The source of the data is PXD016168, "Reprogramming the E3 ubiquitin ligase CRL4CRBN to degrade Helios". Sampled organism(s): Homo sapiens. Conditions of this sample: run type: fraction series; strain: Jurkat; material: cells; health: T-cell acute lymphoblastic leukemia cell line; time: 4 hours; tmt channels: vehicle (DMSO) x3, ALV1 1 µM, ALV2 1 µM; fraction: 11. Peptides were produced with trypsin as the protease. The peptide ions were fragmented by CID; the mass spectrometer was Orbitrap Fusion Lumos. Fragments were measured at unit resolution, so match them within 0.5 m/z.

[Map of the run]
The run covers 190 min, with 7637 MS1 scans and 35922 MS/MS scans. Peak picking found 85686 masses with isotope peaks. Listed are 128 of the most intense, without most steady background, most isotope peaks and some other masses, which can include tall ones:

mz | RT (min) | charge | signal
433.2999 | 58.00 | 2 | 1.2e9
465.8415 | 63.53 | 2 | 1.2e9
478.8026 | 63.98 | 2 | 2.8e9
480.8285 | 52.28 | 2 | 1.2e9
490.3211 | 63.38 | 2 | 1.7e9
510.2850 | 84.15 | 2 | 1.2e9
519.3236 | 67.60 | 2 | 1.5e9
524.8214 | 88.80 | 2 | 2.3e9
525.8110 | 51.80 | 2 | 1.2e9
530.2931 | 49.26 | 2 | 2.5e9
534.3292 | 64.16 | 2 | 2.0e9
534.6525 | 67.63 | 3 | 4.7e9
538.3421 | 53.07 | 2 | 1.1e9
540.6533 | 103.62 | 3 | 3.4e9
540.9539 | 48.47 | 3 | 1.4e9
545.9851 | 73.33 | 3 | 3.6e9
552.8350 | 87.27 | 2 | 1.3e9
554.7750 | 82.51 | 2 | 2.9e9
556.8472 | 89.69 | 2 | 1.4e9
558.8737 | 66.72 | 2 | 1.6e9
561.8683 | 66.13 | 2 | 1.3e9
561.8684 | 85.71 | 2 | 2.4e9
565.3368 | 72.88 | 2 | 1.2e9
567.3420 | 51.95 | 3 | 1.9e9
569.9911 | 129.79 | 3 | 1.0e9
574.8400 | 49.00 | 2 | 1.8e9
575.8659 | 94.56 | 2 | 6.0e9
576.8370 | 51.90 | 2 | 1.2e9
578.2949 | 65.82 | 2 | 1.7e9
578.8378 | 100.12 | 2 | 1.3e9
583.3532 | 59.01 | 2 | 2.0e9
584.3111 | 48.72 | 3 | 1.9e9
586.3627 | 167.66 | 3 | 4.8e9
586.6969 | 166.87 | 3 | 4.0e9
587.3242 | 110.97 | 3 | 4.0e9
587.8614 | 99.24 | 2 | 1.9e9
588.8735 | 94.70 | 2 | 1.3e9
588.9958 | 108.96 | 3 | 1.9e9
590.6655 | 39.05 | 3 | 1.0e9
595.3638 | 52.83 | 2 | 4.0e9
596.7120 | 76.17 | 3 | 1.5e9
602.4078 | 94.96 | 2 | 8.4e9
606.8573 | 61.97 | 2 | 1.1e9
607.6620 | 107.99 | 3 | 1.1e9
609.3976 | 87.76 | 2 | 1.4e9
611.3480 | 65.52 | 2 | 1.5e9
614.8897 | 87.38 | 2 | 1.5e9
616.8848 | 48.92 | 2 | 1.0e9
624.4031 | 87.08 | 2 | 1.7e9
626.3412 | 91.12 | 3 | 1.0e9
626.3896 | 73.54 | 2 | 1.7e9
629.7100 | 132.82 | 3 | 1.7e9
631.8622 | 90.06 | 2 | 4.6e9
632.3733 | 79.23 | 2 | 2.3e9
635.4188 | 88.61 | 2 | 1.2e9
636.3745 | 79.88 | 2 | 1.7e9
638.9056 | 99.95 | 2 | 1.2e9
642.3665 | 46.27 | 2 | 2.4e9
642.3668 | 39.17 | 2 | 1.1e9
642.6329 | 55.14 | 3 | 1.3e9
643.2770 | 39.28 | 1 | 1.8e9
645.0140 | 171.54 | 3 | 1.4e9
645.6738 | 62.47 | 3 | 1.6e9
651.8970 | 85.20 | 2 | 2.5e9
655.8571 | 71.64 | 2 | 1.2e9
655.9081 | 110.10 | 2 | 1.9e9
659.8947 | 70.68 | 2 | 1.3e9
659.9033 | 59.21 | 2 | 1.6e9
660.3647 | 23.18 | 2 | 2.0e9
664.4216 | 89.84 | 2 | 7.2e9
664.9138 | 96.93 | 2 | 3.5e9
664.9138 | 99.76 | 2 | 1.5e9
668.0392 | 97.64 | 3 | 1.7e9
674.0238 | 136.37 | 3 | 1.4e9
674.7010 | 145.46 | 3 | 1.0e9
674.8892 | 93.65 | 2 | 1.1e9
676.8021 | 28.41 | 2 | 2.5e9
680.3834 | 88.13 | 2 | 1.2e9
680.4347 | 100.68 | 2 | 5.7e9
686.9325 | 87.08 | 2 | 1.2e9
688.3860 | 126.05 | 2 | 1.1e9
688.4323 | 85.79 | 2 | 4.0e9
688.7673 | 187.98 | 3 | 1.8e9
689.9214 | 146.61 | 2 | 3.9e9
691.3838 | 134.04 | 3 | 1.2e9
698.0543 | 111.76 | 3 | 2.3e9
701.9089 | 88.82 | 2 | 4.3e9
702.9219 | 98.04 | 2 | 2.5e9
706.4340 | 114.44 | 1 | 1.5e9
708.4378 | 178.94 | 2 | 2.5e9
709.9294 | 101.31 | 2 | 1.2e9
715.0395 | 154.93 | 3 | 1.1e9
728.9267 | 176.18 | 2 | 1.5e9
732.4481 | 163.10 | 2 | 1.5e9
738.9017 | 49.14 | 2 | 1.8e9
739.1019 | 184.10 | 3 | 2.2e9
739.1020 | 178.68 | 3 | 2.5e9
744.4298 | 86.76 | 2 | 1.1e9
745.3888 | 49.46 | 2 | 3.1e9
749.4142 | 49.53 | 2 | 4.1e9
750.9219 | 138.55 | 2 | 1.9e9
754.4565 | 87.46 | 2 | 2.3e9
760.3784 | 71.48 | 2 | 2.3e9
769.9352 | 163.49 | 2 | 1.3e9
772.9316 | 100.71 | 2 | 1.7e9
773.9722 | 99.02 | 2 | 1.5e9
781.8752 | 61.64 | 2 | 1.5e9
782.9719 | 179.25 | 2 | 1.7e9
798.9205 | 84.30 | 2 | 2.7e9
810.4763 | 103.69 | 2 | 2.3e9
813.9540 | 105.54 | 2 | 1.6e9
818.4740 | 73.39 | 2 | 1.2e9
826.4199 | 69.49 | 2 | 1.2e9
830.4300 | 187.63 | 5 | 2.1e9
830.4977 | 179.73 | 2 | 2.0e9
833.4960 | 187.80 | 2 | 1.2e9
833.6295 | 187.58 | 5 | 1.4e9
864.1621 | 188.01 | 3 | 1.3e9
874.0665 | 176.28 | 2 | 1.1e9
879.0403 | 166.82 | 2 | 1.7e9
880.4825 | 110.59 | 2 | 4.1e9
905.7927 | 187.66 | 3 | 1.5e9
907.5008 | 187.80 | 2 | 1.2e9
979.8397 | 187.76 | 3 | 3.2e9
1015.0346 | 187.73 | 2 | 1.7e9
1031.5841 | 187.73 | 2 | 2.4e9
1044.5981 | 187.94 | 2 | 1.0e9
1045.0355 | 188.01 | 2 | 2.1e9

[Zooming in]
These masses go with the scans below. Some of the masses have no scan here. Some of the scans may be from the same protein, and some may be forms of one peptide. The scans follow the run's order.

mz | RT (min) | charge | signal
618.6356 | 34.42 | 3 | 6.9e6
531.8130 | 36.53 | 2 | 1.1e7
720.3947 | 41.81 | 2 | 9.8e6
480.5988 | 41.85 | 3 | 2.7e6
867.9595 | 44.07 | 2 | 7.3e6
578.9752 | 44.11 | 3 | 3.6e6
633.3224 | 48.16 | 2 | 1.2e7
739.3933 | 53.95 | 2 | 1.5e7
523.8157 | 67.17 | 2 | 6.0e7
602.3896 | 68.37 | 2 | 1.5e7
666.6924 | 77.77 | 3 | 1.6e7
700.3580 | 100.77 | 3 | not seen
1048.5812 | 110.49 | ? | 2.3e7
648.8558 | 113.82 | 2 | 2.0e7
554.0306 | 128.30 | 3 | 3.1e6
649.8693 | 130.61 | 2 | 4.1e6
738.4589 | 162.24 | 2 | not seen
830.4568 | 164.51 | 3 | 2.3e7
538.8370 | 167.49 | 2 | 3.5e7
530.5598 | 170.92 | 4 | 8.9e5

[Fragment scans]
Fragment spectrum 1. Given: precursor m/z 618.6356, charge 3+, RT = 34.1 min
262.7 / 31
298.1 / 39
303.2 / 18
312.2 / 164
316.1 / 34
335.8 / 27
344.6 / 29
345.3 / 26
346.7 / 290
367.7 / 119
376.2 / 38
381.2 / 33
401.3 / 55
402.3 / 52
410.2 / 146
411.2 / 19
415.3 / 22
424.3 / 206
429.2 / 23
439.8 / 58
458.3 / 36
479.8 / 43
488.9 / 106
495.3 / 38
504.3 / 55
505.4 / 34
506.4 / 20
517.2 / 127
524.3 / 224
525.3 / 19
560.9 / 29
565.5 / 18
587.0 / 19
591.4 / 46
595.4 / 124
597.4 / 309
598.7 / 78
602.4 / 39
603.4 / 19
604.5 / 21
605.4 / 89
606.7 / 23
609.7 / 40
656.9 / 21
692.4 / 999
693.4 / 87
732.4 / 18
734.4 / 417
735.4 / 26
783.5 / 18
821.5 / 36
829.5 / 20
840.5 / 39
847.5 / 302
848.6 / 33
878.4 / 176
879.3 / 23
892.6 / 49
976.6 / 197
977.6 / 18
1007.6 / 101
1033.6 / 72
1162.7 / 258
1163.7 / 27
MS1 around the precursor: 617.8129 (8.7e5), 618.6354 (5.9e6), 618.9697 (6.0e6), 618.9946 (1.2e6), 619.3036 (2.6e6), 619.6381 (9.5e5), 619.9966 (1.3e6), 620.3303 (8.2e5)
Peak labels: 312.2 -> y2; 524.3 -> y4; 262.7 -> y4++; 595.4 -> y5; 692.4 -> y6; 346.7 -> y6++; 821.5 -> y7; 878.4 -> y8; 439.8 -> y8++; 1007.6 -> y9; 560.9 -> y10++; 345.3 -> b1; 458.3 -> b2; 605.4 -> b3; 734.4 -> b4; 367.7 -> b4++; 847.5 -> b5; 424.3 -> b5++; 976.6 -> b6; 488.9 -> b6++; 1033.6 -> b7; 517.2 -> b7++; 1162.7 -> b8; 840.5 -> b13++; 410.2 -> y3-NH3; 656.9 -> b10-H2O++; 411.2 -> y3-NH3 isotope; 525.3 -> y4 isotope; 693.4 -> y6 isotope; 735.4 -> b4 isotope; 848.6 -> b5 isotope; 879.3 -> y8 isotope; 977.6 -> b6 isotope; 1163.7 -> b8 isotope
Top candidate: (+229.16)-DIM(+15.99)EIEGEPAPDHR
ID confidence: 99%
Not ruled out: n/a
Source protein: Microtubule-actin cross-linking factor 1, isoforms 1/2/3/4/5 (MACF1, Q9UPN3)

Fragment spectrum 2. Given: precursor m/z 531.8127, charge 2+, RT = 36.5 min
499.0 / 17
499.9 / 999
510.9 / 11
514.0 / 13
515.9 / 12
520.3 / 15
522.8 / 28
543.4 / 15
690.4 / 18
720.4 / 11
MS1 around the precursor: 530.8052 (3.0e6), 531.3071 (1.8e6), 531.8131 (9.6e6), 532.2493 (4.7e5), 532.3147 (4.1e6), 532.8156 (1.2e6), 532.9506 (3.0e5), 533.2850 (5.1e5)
Peak labels: 522.8 -> prec-H2O++
Top candidate: (+229.16)-LLSM(+15.99)PTR
ID confidence: 80%
Not ruled out: another sequence or form [20%]
Source protein: Constitutive coactivator of PPAR-gamma-like protein 1 (FAM120A, Q9NZB2), if the peptide is right

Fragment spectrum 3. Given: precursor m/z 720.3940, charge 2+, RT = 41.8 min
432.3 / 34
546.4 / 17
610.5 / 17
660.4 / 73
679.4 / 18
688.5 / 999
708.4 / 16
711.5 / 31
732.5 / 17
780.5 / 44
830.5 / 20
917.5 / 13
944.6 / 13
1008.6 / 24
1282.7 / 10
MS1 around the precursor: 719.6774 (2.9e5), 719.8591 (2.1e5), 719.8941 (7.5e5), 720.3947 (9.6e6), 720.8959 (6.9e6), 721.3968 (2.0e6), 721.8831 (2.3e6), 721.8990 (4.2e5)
Peak labels: 610.5 -> y3; 780.5 -> y5; 1008.6 -> y7; 432.3 -> b2; 660.4 -> b4; 830.5 -> b6; 917.5 -> b7; 711.5 -> prec-H2O++
Top candidate: (+229.16)-SDLDAVSM(+15.99)K(+229.16)
ID confidence: 90%
Not ruled out: n/a
Source protein: Microtubule-actin cross-linking factor 1, isoforms 1/2/3/4/5 (MACF1, Q9UPN3)

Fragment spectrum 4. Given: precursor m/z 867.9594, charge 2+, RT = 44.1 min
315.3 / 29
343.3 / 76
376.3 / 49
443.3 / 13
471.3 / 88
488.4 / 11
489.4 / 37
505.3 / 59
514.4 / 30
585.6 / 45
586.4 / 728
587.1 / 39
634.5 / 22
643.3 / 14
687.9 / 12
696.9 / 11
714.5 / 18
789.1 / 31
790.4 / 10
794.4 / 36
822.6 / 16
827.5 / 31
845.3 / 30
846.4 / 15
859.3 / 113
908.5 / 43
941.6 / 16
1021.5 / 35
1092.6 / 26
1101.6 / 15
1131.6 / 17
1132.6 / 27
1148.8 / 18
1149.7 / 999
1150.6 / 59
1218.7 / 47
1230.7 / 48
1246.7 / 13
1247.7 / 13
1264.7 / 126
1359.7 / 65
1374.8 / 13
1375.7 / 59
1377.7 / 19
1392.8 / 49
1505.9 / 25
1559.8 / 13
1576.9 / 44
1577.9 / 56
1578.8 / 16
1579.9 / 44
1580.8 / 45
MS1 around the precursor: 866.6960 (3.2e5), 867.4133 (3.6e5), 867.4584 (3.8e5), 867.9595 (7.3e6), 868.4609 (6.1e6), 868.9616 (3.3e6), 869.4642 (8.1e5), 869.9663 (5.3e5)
Peak labels: 376.3 -> y1; 505.3 -> y2; 634.5 -> y3; 794.4 -> y4; 908.5 -> y5; 1021.5 -> y6; 1092.6 -> y7; 1149.7 -> y8; 1264.7 -> y9; 1392.8 -> y10; 343.3 -> b1; 471.3 -> b2; 586.4 -> b3; 714.5 -> b5; 827.5 -> b6; 941.6 -> b7; 1101.6 -> b8; 1230.7 -> b9; 1359.7 -> b10; 1132.6 -> y8-NH3; 1246.7 -> y9-H2O; 1375.7 -> y10-NH3; 315.3 -> a1; 443.3 -> a2; 859.3 -> prec-H2O++; 1150.6 -> y8 isotope
Top candidate: (+229.16)-IQN(+0.98)GALNC(+57.02)EEK(+229.16)
ID confidence: 98%
Not ruled out: n/a
Source protein: Microtubule-actin cross-linking factor 1, isoforms 1/2/3/4/5 (MACF1, Q9UPN3)

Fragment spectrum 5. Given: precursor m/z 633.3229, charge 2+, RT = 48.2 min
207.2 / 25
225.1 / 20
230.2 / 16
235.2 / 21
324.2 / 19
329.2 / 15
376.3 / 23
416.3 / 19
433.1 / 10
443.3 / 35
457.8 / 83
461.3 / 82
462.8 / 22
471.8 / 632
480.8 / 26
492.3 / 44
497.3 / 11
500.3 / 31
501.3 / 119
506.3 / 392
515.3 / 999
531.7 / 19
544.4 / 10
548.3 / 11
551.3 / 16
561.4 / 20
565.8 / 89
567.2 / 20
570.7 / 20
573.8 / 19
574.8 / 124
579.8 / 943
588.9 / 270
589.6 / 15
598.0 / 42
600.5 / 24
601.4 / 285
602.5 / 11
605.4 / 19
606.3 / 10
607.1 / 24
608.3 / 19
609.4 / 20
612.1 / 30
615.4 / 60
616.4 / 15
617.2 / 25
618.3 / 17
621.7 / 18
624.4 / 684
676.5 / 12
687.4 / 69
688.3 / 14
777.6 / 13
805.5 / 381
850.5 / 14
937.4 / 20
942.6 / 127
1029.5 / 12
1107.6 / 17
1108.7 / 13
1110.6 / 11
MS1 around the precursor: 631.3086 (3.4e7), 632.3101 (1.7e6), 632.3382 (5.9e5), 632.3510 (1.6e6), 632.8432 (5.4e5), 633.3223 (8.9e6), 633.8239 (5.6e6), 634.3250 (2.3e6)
Peak labels: 461.3 -> y4; 687.4 -> y6; 937.4 -> y8; 805.5 -> b5; 942.6 -> b6; 471.8 -> b6++; 515.3 -> b7++; 588.9 -> b8++; 443.3 -> y4-H2O; 506.3 -> b7-H2O++; 624.4 -> prec-H2O++; 688.3 -> y6 isotope
Top candidate: (+229.16)-VSYPEHSFA
ID confidence: 99%
Not ruled out: n/a
Source protein: Type 2 phosphatidylinositol 4,5-bisphosphate 4-phosphatase (PIP4P2, Q8N4L2)

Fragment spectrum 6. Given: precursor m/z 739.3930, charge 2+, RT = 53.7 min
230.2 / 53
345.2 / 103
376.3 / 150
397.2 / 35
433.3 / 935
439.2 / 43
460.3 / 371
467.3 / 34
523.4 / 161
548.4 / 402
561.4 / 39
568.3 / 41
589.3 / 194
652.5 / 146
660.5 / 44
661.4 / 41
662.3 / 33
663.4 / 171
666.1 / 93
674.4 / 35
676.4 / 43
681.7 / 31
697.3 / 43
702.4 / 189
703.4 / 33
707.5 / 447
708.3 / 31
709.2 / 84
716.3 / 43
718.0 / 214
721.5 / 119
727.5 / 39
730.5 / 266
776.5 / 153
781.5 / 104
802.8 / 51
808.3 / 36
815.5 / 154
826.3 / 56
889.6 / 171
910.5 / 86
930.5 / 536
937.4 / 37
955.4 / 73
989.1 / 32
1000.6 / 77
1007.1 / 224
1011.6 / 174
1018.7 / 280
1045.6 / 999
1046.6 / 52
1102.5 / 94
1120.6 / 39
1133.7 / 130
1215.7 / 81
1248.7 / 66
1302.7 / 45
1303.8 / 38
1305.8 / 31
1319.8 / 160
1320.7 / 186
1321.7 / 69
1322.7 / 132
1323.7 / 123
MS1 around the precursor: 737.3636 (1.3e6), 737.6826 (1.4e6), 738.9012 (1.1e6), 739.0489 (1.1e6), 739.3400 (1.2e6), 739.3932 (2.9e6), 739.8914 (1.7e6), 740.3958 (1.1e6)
Peak labels: 376.3 -> y1; 433.3 -> y2; 548.4 -> y3; 663.4 -> y4; 776.5 -> y5; 889.6 -> y6; 1018.7 -> y7; 1133.7 -> y8; 345.2 -> b1; 460.3 -> b2; 589.3 -> b3; 702.4 -> b4; 815.5 -> b5; 930.5 -> b6; 1045.6 -> b7; 1102.5 -> b8; 1000.6 -> y7-H2O; 561.4 -> a3; 674.4 -> a4; 730.5 -> prec-H2O++; 703.4 -> b4 isotope; 1046.6 -> b7 isotope
Top candidate: (+229.16)-DDQ(+0.98)LLDDGK(+229.16)
ID confidence: 99%
Not ruled out: n/a
Source protein: Elongin-B (ELOB, Q15370)

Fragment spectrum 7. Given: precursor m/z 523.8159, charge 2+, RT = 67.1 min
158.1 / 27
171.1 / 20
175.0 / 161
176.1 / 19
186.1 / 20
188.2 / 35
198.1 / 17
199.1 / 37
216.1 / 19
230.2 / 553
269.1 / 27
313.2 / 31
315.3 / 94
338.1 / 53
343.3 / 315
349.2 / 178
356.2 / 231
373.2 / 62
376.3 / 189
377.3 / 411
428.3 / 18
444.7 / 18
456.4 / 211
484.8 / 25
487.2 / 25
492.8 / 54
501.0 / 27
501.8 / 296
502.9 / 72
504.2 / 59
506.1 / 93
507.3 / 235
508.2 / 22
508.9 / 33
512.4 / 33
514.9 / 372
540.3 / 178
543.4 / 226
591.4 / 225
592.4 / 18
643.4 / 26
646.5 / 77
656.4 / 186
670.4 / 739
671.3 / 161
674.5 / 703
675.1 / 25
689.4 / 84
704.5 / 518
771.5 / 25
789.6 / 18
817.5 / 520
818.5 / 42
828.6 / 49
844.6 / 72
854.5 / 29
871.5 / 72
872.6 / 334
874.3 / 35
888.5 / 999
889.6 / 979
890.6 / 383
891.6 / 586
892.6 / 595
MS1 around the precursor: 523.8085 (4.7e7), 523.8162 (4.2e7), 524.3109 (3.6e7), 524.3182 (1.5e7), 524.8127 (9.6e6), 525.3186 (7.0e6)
Peak labels: 175.0 -> y1; 373.2 -> y3; 504.2 -> y4; 591.4 -> y5; 704.5 -> y6; 343.3 -> b1; 456.4 -> b2; 543.4 -> b3; 674.5 -> b4; 771.5 -> b5; 872.6 -> b6; 158.1 -> y1-NH3; 356.2 -> y3-NH3; 487.2 -> y4-NH3; 656.4 -> b4-H2O; 854.5 -> b6-H2O; 315.3 -> a1; 646.5 -> a4; 844.6 -> a6; 514.9 -> prec-H2O++; 592.4 -> y5 isotope
Top candidate: (+229.16)-LLSMPTR
ID confidence: 99%
Not ruled out: n/a
Source protein: Constitutive coactivator of PPAR-gamma-like protein 1 (FAM120A, Q9NZB2)

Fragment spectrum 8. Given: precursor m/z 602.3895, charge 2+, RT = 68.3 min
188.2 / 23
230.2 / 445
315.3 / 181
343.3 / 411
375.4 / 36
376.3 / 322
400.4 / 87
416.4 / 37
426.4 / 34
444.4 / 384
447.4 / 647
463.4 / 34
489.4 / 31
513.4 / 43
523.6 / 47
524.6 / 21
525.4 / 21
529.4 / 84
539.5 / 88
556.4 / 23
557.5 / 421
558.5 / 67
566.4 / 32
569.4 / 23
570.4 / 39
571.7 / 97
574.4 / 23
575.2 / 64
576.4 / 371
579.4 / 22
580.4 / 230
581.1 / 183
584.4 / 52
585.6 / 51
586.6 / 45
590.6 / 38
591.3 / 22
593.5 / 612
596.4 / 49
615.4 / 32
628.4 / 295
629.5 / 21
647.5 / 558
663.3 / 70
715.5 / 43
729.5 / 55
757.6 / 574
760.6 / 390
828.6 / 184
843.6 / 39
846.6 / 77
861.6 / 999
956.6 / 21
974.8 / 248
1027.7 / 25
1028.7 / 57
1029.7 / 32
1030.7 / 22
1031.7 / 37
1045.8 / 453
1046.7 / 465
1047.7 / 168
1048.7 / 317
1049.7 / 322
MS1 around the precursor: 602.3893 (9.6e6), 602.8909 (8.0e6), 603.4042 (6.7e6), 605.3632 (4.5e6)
Peak labels: 376.3 -> y1; 447.4 -> y2; 576.4 -> y3; 647.5 -> y4; 760.6 -> y5; 861.6 -> y6; 343.3 -> b1; 444.4 -> b2; 557.5 -> b3; 628.4 -> b4; 757.6 -> b5; 828.6 -> b6; 843.6 -> y6-H2O; 426.4 -> b2-H2O; 539.5 -> b3-H2O; 315.3 -> a1; 416.4 -> a2; 529.4 -> a3; 729.5 -> a5; 593.5 -> prec-H2O++
Top candidate: (+229.16)-LTLAEAK(+229.16)
ID confidence: 95%
Not ruled out: n/a
Source protein: Microtubule-actin cross-linking factor 1, isoforms 1/2/3/4/5 (MACF1, Q9UPN3) (or a close relative)

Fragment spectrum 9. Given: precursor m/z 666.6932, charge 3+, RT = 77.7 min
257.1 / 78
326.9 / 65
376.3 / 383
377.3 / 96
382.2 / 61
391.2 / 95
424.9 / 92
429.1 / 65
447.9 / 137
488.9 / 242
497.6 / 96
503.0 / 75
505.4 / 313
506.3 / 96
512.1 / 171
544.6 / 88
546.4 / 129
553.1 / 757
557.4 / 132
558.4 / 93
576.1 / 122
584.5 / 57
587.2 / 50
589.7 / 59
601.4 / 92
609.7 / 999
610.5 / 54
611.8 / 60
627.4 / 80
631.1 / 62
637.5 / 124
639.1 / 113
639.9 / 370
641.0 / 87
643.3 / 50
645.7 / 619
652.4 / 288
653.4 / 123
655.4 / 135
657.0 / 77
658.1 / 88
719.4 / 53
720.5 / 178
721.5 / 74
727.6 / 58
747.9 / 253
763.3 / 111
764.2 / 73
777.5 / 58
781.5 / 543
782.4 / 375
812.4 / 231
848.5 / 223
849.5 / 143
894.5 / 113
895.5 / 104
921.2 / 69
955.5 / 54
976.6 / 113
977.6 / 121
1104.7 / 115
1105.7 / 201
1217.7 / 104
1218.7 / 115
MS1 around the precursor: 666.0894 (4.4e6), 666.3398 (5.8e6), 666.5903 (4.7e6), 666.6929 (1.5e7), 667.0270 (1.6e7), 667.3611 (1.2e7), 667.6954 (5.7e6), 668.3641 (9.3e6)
Peak labels: 376.3 -> y1; 505.4 -> y2; 652.4 -> y3; 326.9 -> y3++; 781.5 -> y4; 391.2 -> y4++; 894.5 -> y5; 447.9 -> y5++; 512.1 -> y6++; 576.1 -> y7++; 639.9 -> y8++; 557.4 -> b3; 720.5 -> b4; 848.5 -> b5; 424.9 -> b5++; 976.6 -> b6; 488.9 -> b6++; 1104.7 -> b7; 553.1 -> b7++; 1217.7 -> b8; 609.7 -> b8++; 377.3 -> y1 isotope; 506.3 -> y2 isotope; 653.4 -> y3 isotope; 849.5 -> b5 isotope
Top candidate: (+229.16)-VEVYQQQIEM(+15.99)EK(+229.16)
ID confidence: 99%
Not ruled out: n/a
Source protein: Microtubule-actin cross-linking factor 1, isoforms 1/2/3/4/5 (MACF1, Q9UPN3)

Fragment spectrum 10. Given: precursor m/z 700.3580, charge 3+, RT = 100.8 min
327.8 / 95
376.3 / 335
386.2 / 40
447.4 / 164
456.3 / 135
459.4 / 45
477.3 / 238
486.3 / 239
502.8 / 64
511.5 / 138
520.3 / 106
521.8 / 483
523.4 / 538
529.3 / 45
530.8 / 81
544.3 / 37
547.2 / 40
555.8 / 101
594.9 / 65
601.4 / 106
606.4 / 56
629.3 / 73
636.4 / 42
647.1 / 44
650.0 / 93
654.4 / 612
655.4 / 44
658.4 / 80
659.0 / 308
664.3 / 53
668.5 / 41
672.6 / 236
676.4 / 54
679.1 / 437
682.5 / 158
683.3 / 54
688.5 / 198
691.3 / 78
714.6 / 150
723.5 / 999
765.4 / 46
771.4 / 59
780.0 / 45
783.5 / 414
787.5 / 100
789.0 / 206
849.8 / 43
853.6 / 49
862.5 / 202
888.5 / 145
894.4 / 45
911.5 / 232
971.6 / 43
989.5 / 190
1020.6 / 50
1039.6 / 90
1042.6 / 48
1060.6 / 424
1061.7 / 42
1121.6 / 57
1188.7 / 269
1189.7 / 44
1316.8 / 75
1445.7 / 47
Peak labels: 376.3 -> y1; 523.4 -> y2; 654.4 -> y3; 327.8 -> y3++; 783.5 -> y4; 911.5 -> y5; 456.3 -> y5++; 1039.6 -> y6; 520.3 -> y6++; 555.8 -> y7++; 606.4 -> y8++; 529.3 -> b2; 658.4 -> b3; 787.5 -> b4; 888.5 -> b5; 989.5 -> b6; 1060.6 -> b7; 530.8 -> b7++; 1188.7 -> b8; 594.9 -> b8++; 1316.8 -> b9; 659.0 -> b9++; 1445.7 -> b10; 723.5 -> b10++; 789.0 -> b11++; 862.5 -> b12++; 636.4 -> y3-H2O; 765.4 -> y4-H2O; 894.4 -> y5-NH3; 971.6 -> b6-H2O; 486.3 -> b6-H2O++; 1042.6 -> b7-H2O; 521.8 -> b7-H2O++; 650.0 -> b9-H2O++; 714.6 -> b10-H2O++; 780.0 -> b11-H2O++; 853.6 -> b12-H2O++; 511.5 -> y6-H2O++ or b2-H2O; 655.4 -> y3 isotope; 1061.7 -> b7 isotope; 1189.7 -> b8 isotope
Top candidate: (+229.16)-WIEETTAQQEMM(+15.99)K(+229.16)
ID confidence: 99%
Not ruled out: n/a
Source protein: Microtubule-actin cross-linking factor 1, isoforms 1/2/3/4/5 (MACF1, Q9UPN3)

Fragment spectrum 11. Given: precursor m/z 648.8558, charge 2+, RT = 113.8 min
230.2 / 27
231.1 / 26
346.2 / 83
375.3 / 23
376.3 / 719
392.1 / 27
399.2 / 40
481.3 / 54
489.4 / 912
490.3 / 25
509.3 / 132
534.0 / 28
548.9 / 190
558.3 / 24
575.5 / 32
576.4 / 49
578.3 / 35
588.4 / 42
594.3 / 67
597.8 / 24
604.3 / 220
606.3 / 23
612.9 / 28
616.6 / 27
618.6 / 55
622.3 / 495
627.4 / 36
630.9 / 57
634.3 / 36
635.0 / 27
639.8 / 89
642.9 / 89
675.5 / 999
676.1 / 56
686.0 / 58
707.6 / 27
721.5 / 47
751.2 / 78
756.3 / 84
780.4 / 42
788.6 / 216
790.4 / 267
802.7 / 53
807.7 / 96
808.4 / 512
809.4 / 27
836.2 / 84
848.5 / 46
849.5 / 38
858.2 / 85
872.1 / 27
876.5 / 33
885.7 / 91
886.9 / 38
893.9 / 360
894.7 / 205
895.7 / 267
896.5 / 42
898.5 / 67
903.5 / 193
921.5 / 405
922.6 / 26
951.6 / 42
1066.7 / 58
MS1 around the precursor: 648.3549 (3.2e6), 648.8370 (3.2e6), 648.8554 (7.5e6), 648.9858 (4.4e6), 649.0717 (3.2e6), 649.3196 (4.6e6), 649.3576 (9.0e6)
Peak labels: 376.3 -> y1; 489.4 -> y2; 675.5 -> y3; 788.6 -> y4; 951.6 -> y5; 1066.7 -> y6; 231.1 -> b2; 346.2 -> b3; 509.3 -> b4; 622.3 -> b5; 808.4 -> b6; 921.5 -> b7; 604.3 -> b5-H2O; 790.4 -> b6-H2O; 903.5 -> b7-H2O; 594.3 -> a5; 780.4 -> a6; 639.8 -> prec-H2O++; 490.3 -> y2 isotope; 809.4 -> b6 isotope; 922.6 -> b7 isotope
Top candidate: TEDYLWLK(+229.16)
ID confidence: 99%
Not ruled out: n/a
Source protein: Nuclear pore complex protein Nup93 (NUP93, Q8N1F7)

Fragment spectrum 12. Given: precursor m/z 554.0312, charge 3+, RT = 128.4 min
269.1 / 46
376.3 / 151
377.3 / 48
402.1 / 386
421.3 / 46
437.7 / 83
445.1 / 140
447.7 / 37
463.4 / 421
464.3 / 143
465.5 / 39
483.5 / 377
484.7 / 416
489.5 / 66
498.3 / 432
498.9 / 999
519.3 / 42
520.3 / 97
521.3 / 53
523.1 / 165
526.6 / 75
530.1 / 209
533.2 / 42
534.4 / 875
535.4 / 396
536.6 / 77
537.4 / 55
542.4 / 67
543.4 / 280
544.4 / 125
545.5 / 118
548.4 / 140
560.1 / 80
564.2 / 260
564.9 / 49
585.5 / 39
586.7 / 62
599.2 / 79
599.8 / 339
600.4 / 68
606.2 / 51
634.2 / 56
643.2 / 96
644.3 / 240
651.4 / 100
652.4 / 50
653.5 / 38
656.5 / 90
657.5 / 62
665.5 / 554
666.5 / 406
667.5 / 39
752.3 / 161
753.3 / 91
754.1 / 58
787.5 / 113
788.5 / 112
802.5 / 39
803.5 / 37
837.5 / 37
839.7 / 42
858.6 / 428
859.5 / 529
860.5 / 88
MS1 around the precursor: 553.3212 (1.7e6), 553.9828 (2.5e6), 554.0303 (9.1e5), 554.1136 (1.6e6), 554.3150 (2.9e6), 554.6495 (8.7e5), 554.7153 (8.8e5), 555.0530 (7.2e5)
Peak labels: no assignments
Top candidate: unassigned

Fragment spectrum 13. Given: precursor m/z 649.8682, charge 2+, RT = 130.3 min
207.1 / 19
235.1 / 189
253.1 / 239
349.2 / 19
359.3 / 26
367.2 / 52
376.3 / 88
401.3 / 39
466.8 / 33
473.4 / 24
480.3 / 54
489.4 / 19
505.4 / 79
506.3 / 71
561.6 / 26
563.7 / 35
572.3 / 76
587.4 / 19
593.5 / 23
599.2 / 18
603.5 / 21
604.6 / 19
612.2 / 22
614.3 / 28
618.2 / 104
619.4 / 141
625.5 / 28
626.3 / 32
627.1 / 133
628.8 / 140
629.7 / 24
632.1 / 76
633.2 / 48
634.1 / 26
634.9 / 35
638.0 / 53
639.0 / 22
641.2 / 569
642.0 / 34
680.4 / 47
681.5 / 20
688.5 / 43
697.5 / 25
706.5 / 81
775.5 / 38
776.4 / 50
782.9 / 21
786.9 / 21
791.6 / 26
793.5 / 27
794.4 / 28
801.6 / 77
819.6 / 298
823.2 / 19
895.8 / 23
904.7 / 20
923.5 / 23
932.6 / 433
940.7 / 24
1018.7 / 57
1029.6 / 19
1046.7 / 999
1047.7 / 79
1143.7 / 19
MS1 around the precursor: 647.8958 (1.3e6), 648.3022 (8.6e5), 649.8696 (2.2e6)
Peak labels: 253.1 -> y2; 367.2 -> y3; 480.3 -> y4; 593.5 -> y5; 680.4 -> y6; 793.5 -> y7; 940.7 -> y8; 359.3 -> b1; 506.3 -> b2; 619.4 -> b3; 706.5 -> b4; 819.6 -> b5; 932.6 -> b6; 1046.7 -> b7; 1143.7 -> b8; 235.1 -> y2-H2O; 349.2 -> y3-H2O; 775.5 -> y7-H2O; 776.4 -> y7-NH3; 923.5 -> y8-NH3; 688.5 -> b4-H2O; 801.6 -> b5-H2O; 1029.6 -> b7-NH3; 791.6 -> a5; 1018.7 -> a7; 641.2 -> prec-H2O++; 681.5 -> y6 isotope; 1047.7 -> b7 isotope
Top candidate: (+229.16)-EFISIINPH
ID confidence: 99%
Not ruled out: n/a
Source protein: Microtubule-actin cross-linking factor 1, isoforms 1/2/3/4/5 (MACF1, Q9UPN3)

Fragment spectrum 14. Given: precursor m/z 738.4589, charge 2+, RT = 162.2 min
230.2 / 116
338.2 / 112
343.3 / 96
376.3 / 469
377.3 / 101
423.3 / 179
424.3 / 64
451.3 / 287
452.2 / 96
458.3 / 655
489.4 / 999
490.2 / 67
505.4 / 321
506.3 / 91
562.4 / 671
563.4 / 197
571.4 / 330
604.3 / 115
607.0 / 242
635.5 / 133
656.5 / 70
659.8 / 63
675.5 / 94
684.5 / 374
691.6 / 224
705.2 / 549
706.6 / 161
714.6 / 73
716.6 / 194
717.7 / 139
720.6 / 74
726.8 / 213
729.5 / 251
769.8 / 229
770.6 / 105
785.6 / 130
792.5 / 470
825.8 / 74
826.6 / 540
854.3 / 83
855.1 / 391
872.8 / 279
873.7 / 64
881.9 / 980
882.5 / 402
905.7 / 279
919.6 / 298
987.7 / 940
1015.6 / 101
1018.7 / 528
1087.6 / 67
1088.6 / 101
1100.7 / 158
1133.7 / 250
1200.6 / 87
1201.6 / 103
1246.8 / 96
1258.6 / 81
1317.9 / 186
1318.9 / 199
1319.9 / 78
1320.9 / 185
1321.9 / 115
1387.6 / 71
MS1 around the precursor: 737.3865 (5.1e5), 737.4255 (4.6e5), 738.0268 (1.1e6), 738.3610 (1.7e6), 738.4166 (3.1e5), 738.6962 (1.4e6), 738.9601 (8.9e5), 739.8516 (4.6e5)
Peak labels: 376.3 -> y1; 489.4 -> y2; 604.3 -> y3; 691.6 -> y4; 792.5 -> y5; 905.7 -> y6; 1018.7 -> y7; 1133.7 -> y8; 343.3 -> b1; 458.3 -> b2; 571.4 -> b3; 684.5 -> b4; 785.6 -> b5; 987.7 -> b7; 1100.7 -> b8; 656.5 -> a4; 729.5 -> prec-H2O++; 377.3 -> y1 isotope
Top candidate: (+229.16)-LDLITSDLK(+229.16)
ID confidence: 99%
Not ruled out: n/a
Source protein: Microtubule-actin cross-linking factor 1, isoforms 1/2/3/4/5 (MACF1, Q9UPN3)

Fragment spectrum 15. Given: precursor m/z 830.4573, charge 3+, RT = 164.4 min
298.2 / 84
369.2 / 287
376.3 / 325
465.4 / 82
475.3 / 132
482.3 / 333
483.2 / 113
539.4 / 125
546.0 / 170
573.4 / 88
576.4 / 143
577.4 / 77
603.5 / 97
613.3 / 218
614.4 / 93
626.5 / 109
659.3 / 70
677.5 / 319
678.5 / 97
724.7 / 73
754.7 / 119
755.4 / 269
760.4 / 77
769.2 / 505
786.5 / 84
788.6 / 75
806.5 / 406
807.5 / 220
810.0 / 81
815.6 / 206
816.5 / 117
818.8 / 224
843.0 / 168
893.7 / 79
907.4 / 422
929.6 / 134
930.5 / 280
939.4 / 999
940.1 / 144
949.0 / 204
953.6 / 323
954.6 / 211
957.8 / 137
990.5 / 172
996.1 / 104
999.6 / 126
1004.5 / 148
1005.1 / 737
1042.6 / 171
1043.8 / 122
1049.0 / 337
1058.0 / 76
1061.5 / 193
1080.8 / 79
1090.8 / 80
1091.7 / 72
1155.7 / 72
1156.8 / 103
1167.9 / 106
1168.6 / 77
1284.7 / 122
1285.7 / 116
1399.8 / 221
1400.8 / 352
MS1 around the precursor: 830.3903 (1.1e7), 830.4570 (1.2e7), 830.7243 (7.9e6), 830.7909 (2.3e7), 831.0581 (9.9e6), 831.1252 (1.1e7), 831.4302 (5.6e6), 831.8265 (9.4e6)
Peak labels: 376.3 -> y1; 475.3 -> y2; 576.4 -> y3; 677.5 -> y4; 806.5 -> y5; 953.6 -> y6; 1090.8 -> y7; 546.0 -> y7++; 603.5 -> y8++; 724.7 -> y10++; 573.4 -> b3; 815.6 -> b5; 929.6 -> b7; 465.4 -> b7++; 1042.6 -> b8; 1155.7 -> b9; 1284.7 -> b10; 1399.8 -> b11; 769.2 -> b12++; 907.4 -> b14++; 957.8 -> b15++; 1058.0 -> b17++; 788.6 -> y5-H2O; 893.7 -> y14-H2O++; 678.5 -> y4 isotope; 807.5 -> y5 isotope; 816.5 -> b5 isotope; 954.6 -> y6 isotope; 1043.8 -> b8 isotope; 1285.7 -> b10 isotope
Top candidate: (+229.16)-TIELEGGLLEDHFETTVK(+229.16)
ID confidence: 99%
Not ruled out: n/a
Source protein: Endoplasmic reticulum aminopeptidase 2 (ERAP2, Q6P179)

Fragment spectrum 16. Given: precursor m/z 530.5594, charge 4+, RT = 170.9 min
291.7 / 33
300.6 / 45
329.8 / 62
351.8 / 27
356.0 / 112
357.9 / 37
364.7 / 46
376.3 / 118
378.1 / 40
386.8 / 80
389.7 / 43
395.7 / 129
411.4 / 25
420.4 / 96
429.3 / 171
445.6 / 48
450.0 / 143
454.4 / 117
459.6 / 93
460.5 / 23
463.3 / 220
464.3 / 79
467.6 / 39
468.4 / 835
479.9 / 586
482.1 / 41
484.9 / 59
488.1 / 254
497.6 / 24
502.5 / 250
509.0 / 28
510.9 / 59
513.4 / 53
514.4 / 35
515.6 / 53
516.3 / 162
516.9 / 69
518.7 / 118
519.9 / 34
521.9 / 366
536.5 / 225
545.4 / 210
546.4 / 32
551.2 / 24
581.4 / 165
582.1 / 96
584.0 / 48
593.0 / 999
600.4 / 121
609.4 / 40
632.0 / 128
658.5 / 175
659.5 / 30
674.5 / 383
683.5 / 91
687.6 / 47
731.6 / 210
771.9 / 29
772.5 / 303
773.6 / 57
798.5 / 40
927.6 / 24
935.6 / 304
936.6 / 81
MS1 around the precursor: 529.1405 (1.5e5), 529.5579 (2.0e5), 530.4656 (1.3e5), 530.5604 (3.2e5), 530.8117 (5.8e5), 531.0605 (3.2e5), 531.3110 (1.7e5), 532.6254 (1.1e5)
Peak labels: 376.3 -> y1; 463.3 -> y2; 600.4 -> y3; 364.7 -> y4++; 429.3 -> y5++; 479.9 -> y6++; 536.5 -> y7++; 593.0 -> y8++; 395.7 -> y8+++; 674.5 -> y9++; 450.0 -> y9+++; 731.6 -> y10++; 488.1 -> y10+++; 545.4 -> b3; 658.5 -> b4; 772.5 -> b5; 386.8 -> b5++; 935.6 -> b6; 468.4 -> b6++; 581.4 -> b8++; 632.0 -> b9++; 464.3 -> y2 isotope; 546.4 -> b3 isotope; 659.5 -> b4 isotope; 773.6 -> b5 isotope; 936.6 -> b6 isotope
Top candidate: (+229.16)-TTLLNYILTEQHSK(+229.16)
ID confidence: 99%
Not ruled out: n/a
Source protein: Zinc-regulated GTPase metalloprotein activator 1E (ZNG1E, Q5RIA9) (or a close relative)

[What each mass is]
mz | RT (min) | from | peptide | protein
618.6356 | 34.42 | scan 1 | (+229.16)-DIM(+15.99)EIEGEPAPDHR | MACF1
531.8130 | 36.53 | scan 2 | (+229.16)-LLSM(+15.99)PTR (uncertain) | FAM120A, if the peptide is right
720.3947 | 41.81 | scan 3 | (+229.16)-SDLDAVSM(+15.99)K(+229.16) | MACF1
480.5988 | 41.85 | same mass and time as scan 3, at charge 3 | (+229.16)-SDLDAVSM(+15.99)K(+229.16) | MACF1
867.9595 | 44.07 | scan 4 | (+229.16)-IQN(+0.98)GALNC(+57.02)EEK(+229.16) | MACF1
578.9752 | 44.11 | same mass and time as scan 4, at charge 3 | (+229.16)-IQN(+0.98)GALNC(+57.02)EEK(+229.16) | MACF1
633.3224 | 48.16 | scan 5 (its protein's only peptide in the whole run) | (+229.16)-VSYPEHSFA | PIP4P2 (rests on one peptide)
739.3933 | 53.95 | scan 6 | (+229.16)-DDQ(+0.98)LLDDGK(+229.16) | ELOB
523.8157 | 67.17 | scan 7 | (+229.16)-LLSMPTR | FAM120A
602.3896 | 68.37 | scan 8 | (+229.16)-LTLAEAK(+229.16) | MACF1 (or a close relative)
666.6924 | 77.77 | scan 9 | (+229.16)-VEVYQQQIEM(+15.99)EK(+229.16) | MACF1
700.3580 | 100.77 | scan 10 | (+229.16)-WIEETTAQQEMM(+15.99)K(+229.16) | MACF1
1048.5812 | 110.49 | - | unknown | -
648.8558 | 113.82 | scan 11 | TEDYLWLK(+229.16) | NUP93
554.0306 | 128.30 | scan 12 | unknown | -
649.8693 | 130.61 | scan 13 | (+229.16)-EFISIINPH | MACF1
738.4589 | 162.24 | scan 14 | (+229.16)-LDLITSDLK(+229.16) | MACF1
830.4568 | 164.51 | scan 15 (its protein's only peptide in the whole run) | (+229.16)-TIELEGGLLEDHFETTVK(+229.16) | ERAP2 (rests on one peptide)
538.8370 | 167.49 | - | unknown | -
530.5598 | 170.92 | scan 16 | (+229.16)-TTLLNYILTEQHSK(+229.16) | ZNG1E (or a close relative)

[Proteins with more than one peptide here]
- Scans 1, 3, 4, 8, 9, 10, 13 and 14: 8 peptides of Microtubule-actin cross-linking factor 1, isoforms 1/2/3/4/5 (MACF1, Q9UPN3). These scans cover residues 436-446, 1106-1114, 1290-1302, 2568-2576, 2598-2604, 2868-2876, 4067-4080 and 6161-6172 of its 7388 residues. 1 of the peptides could also come from a close relative.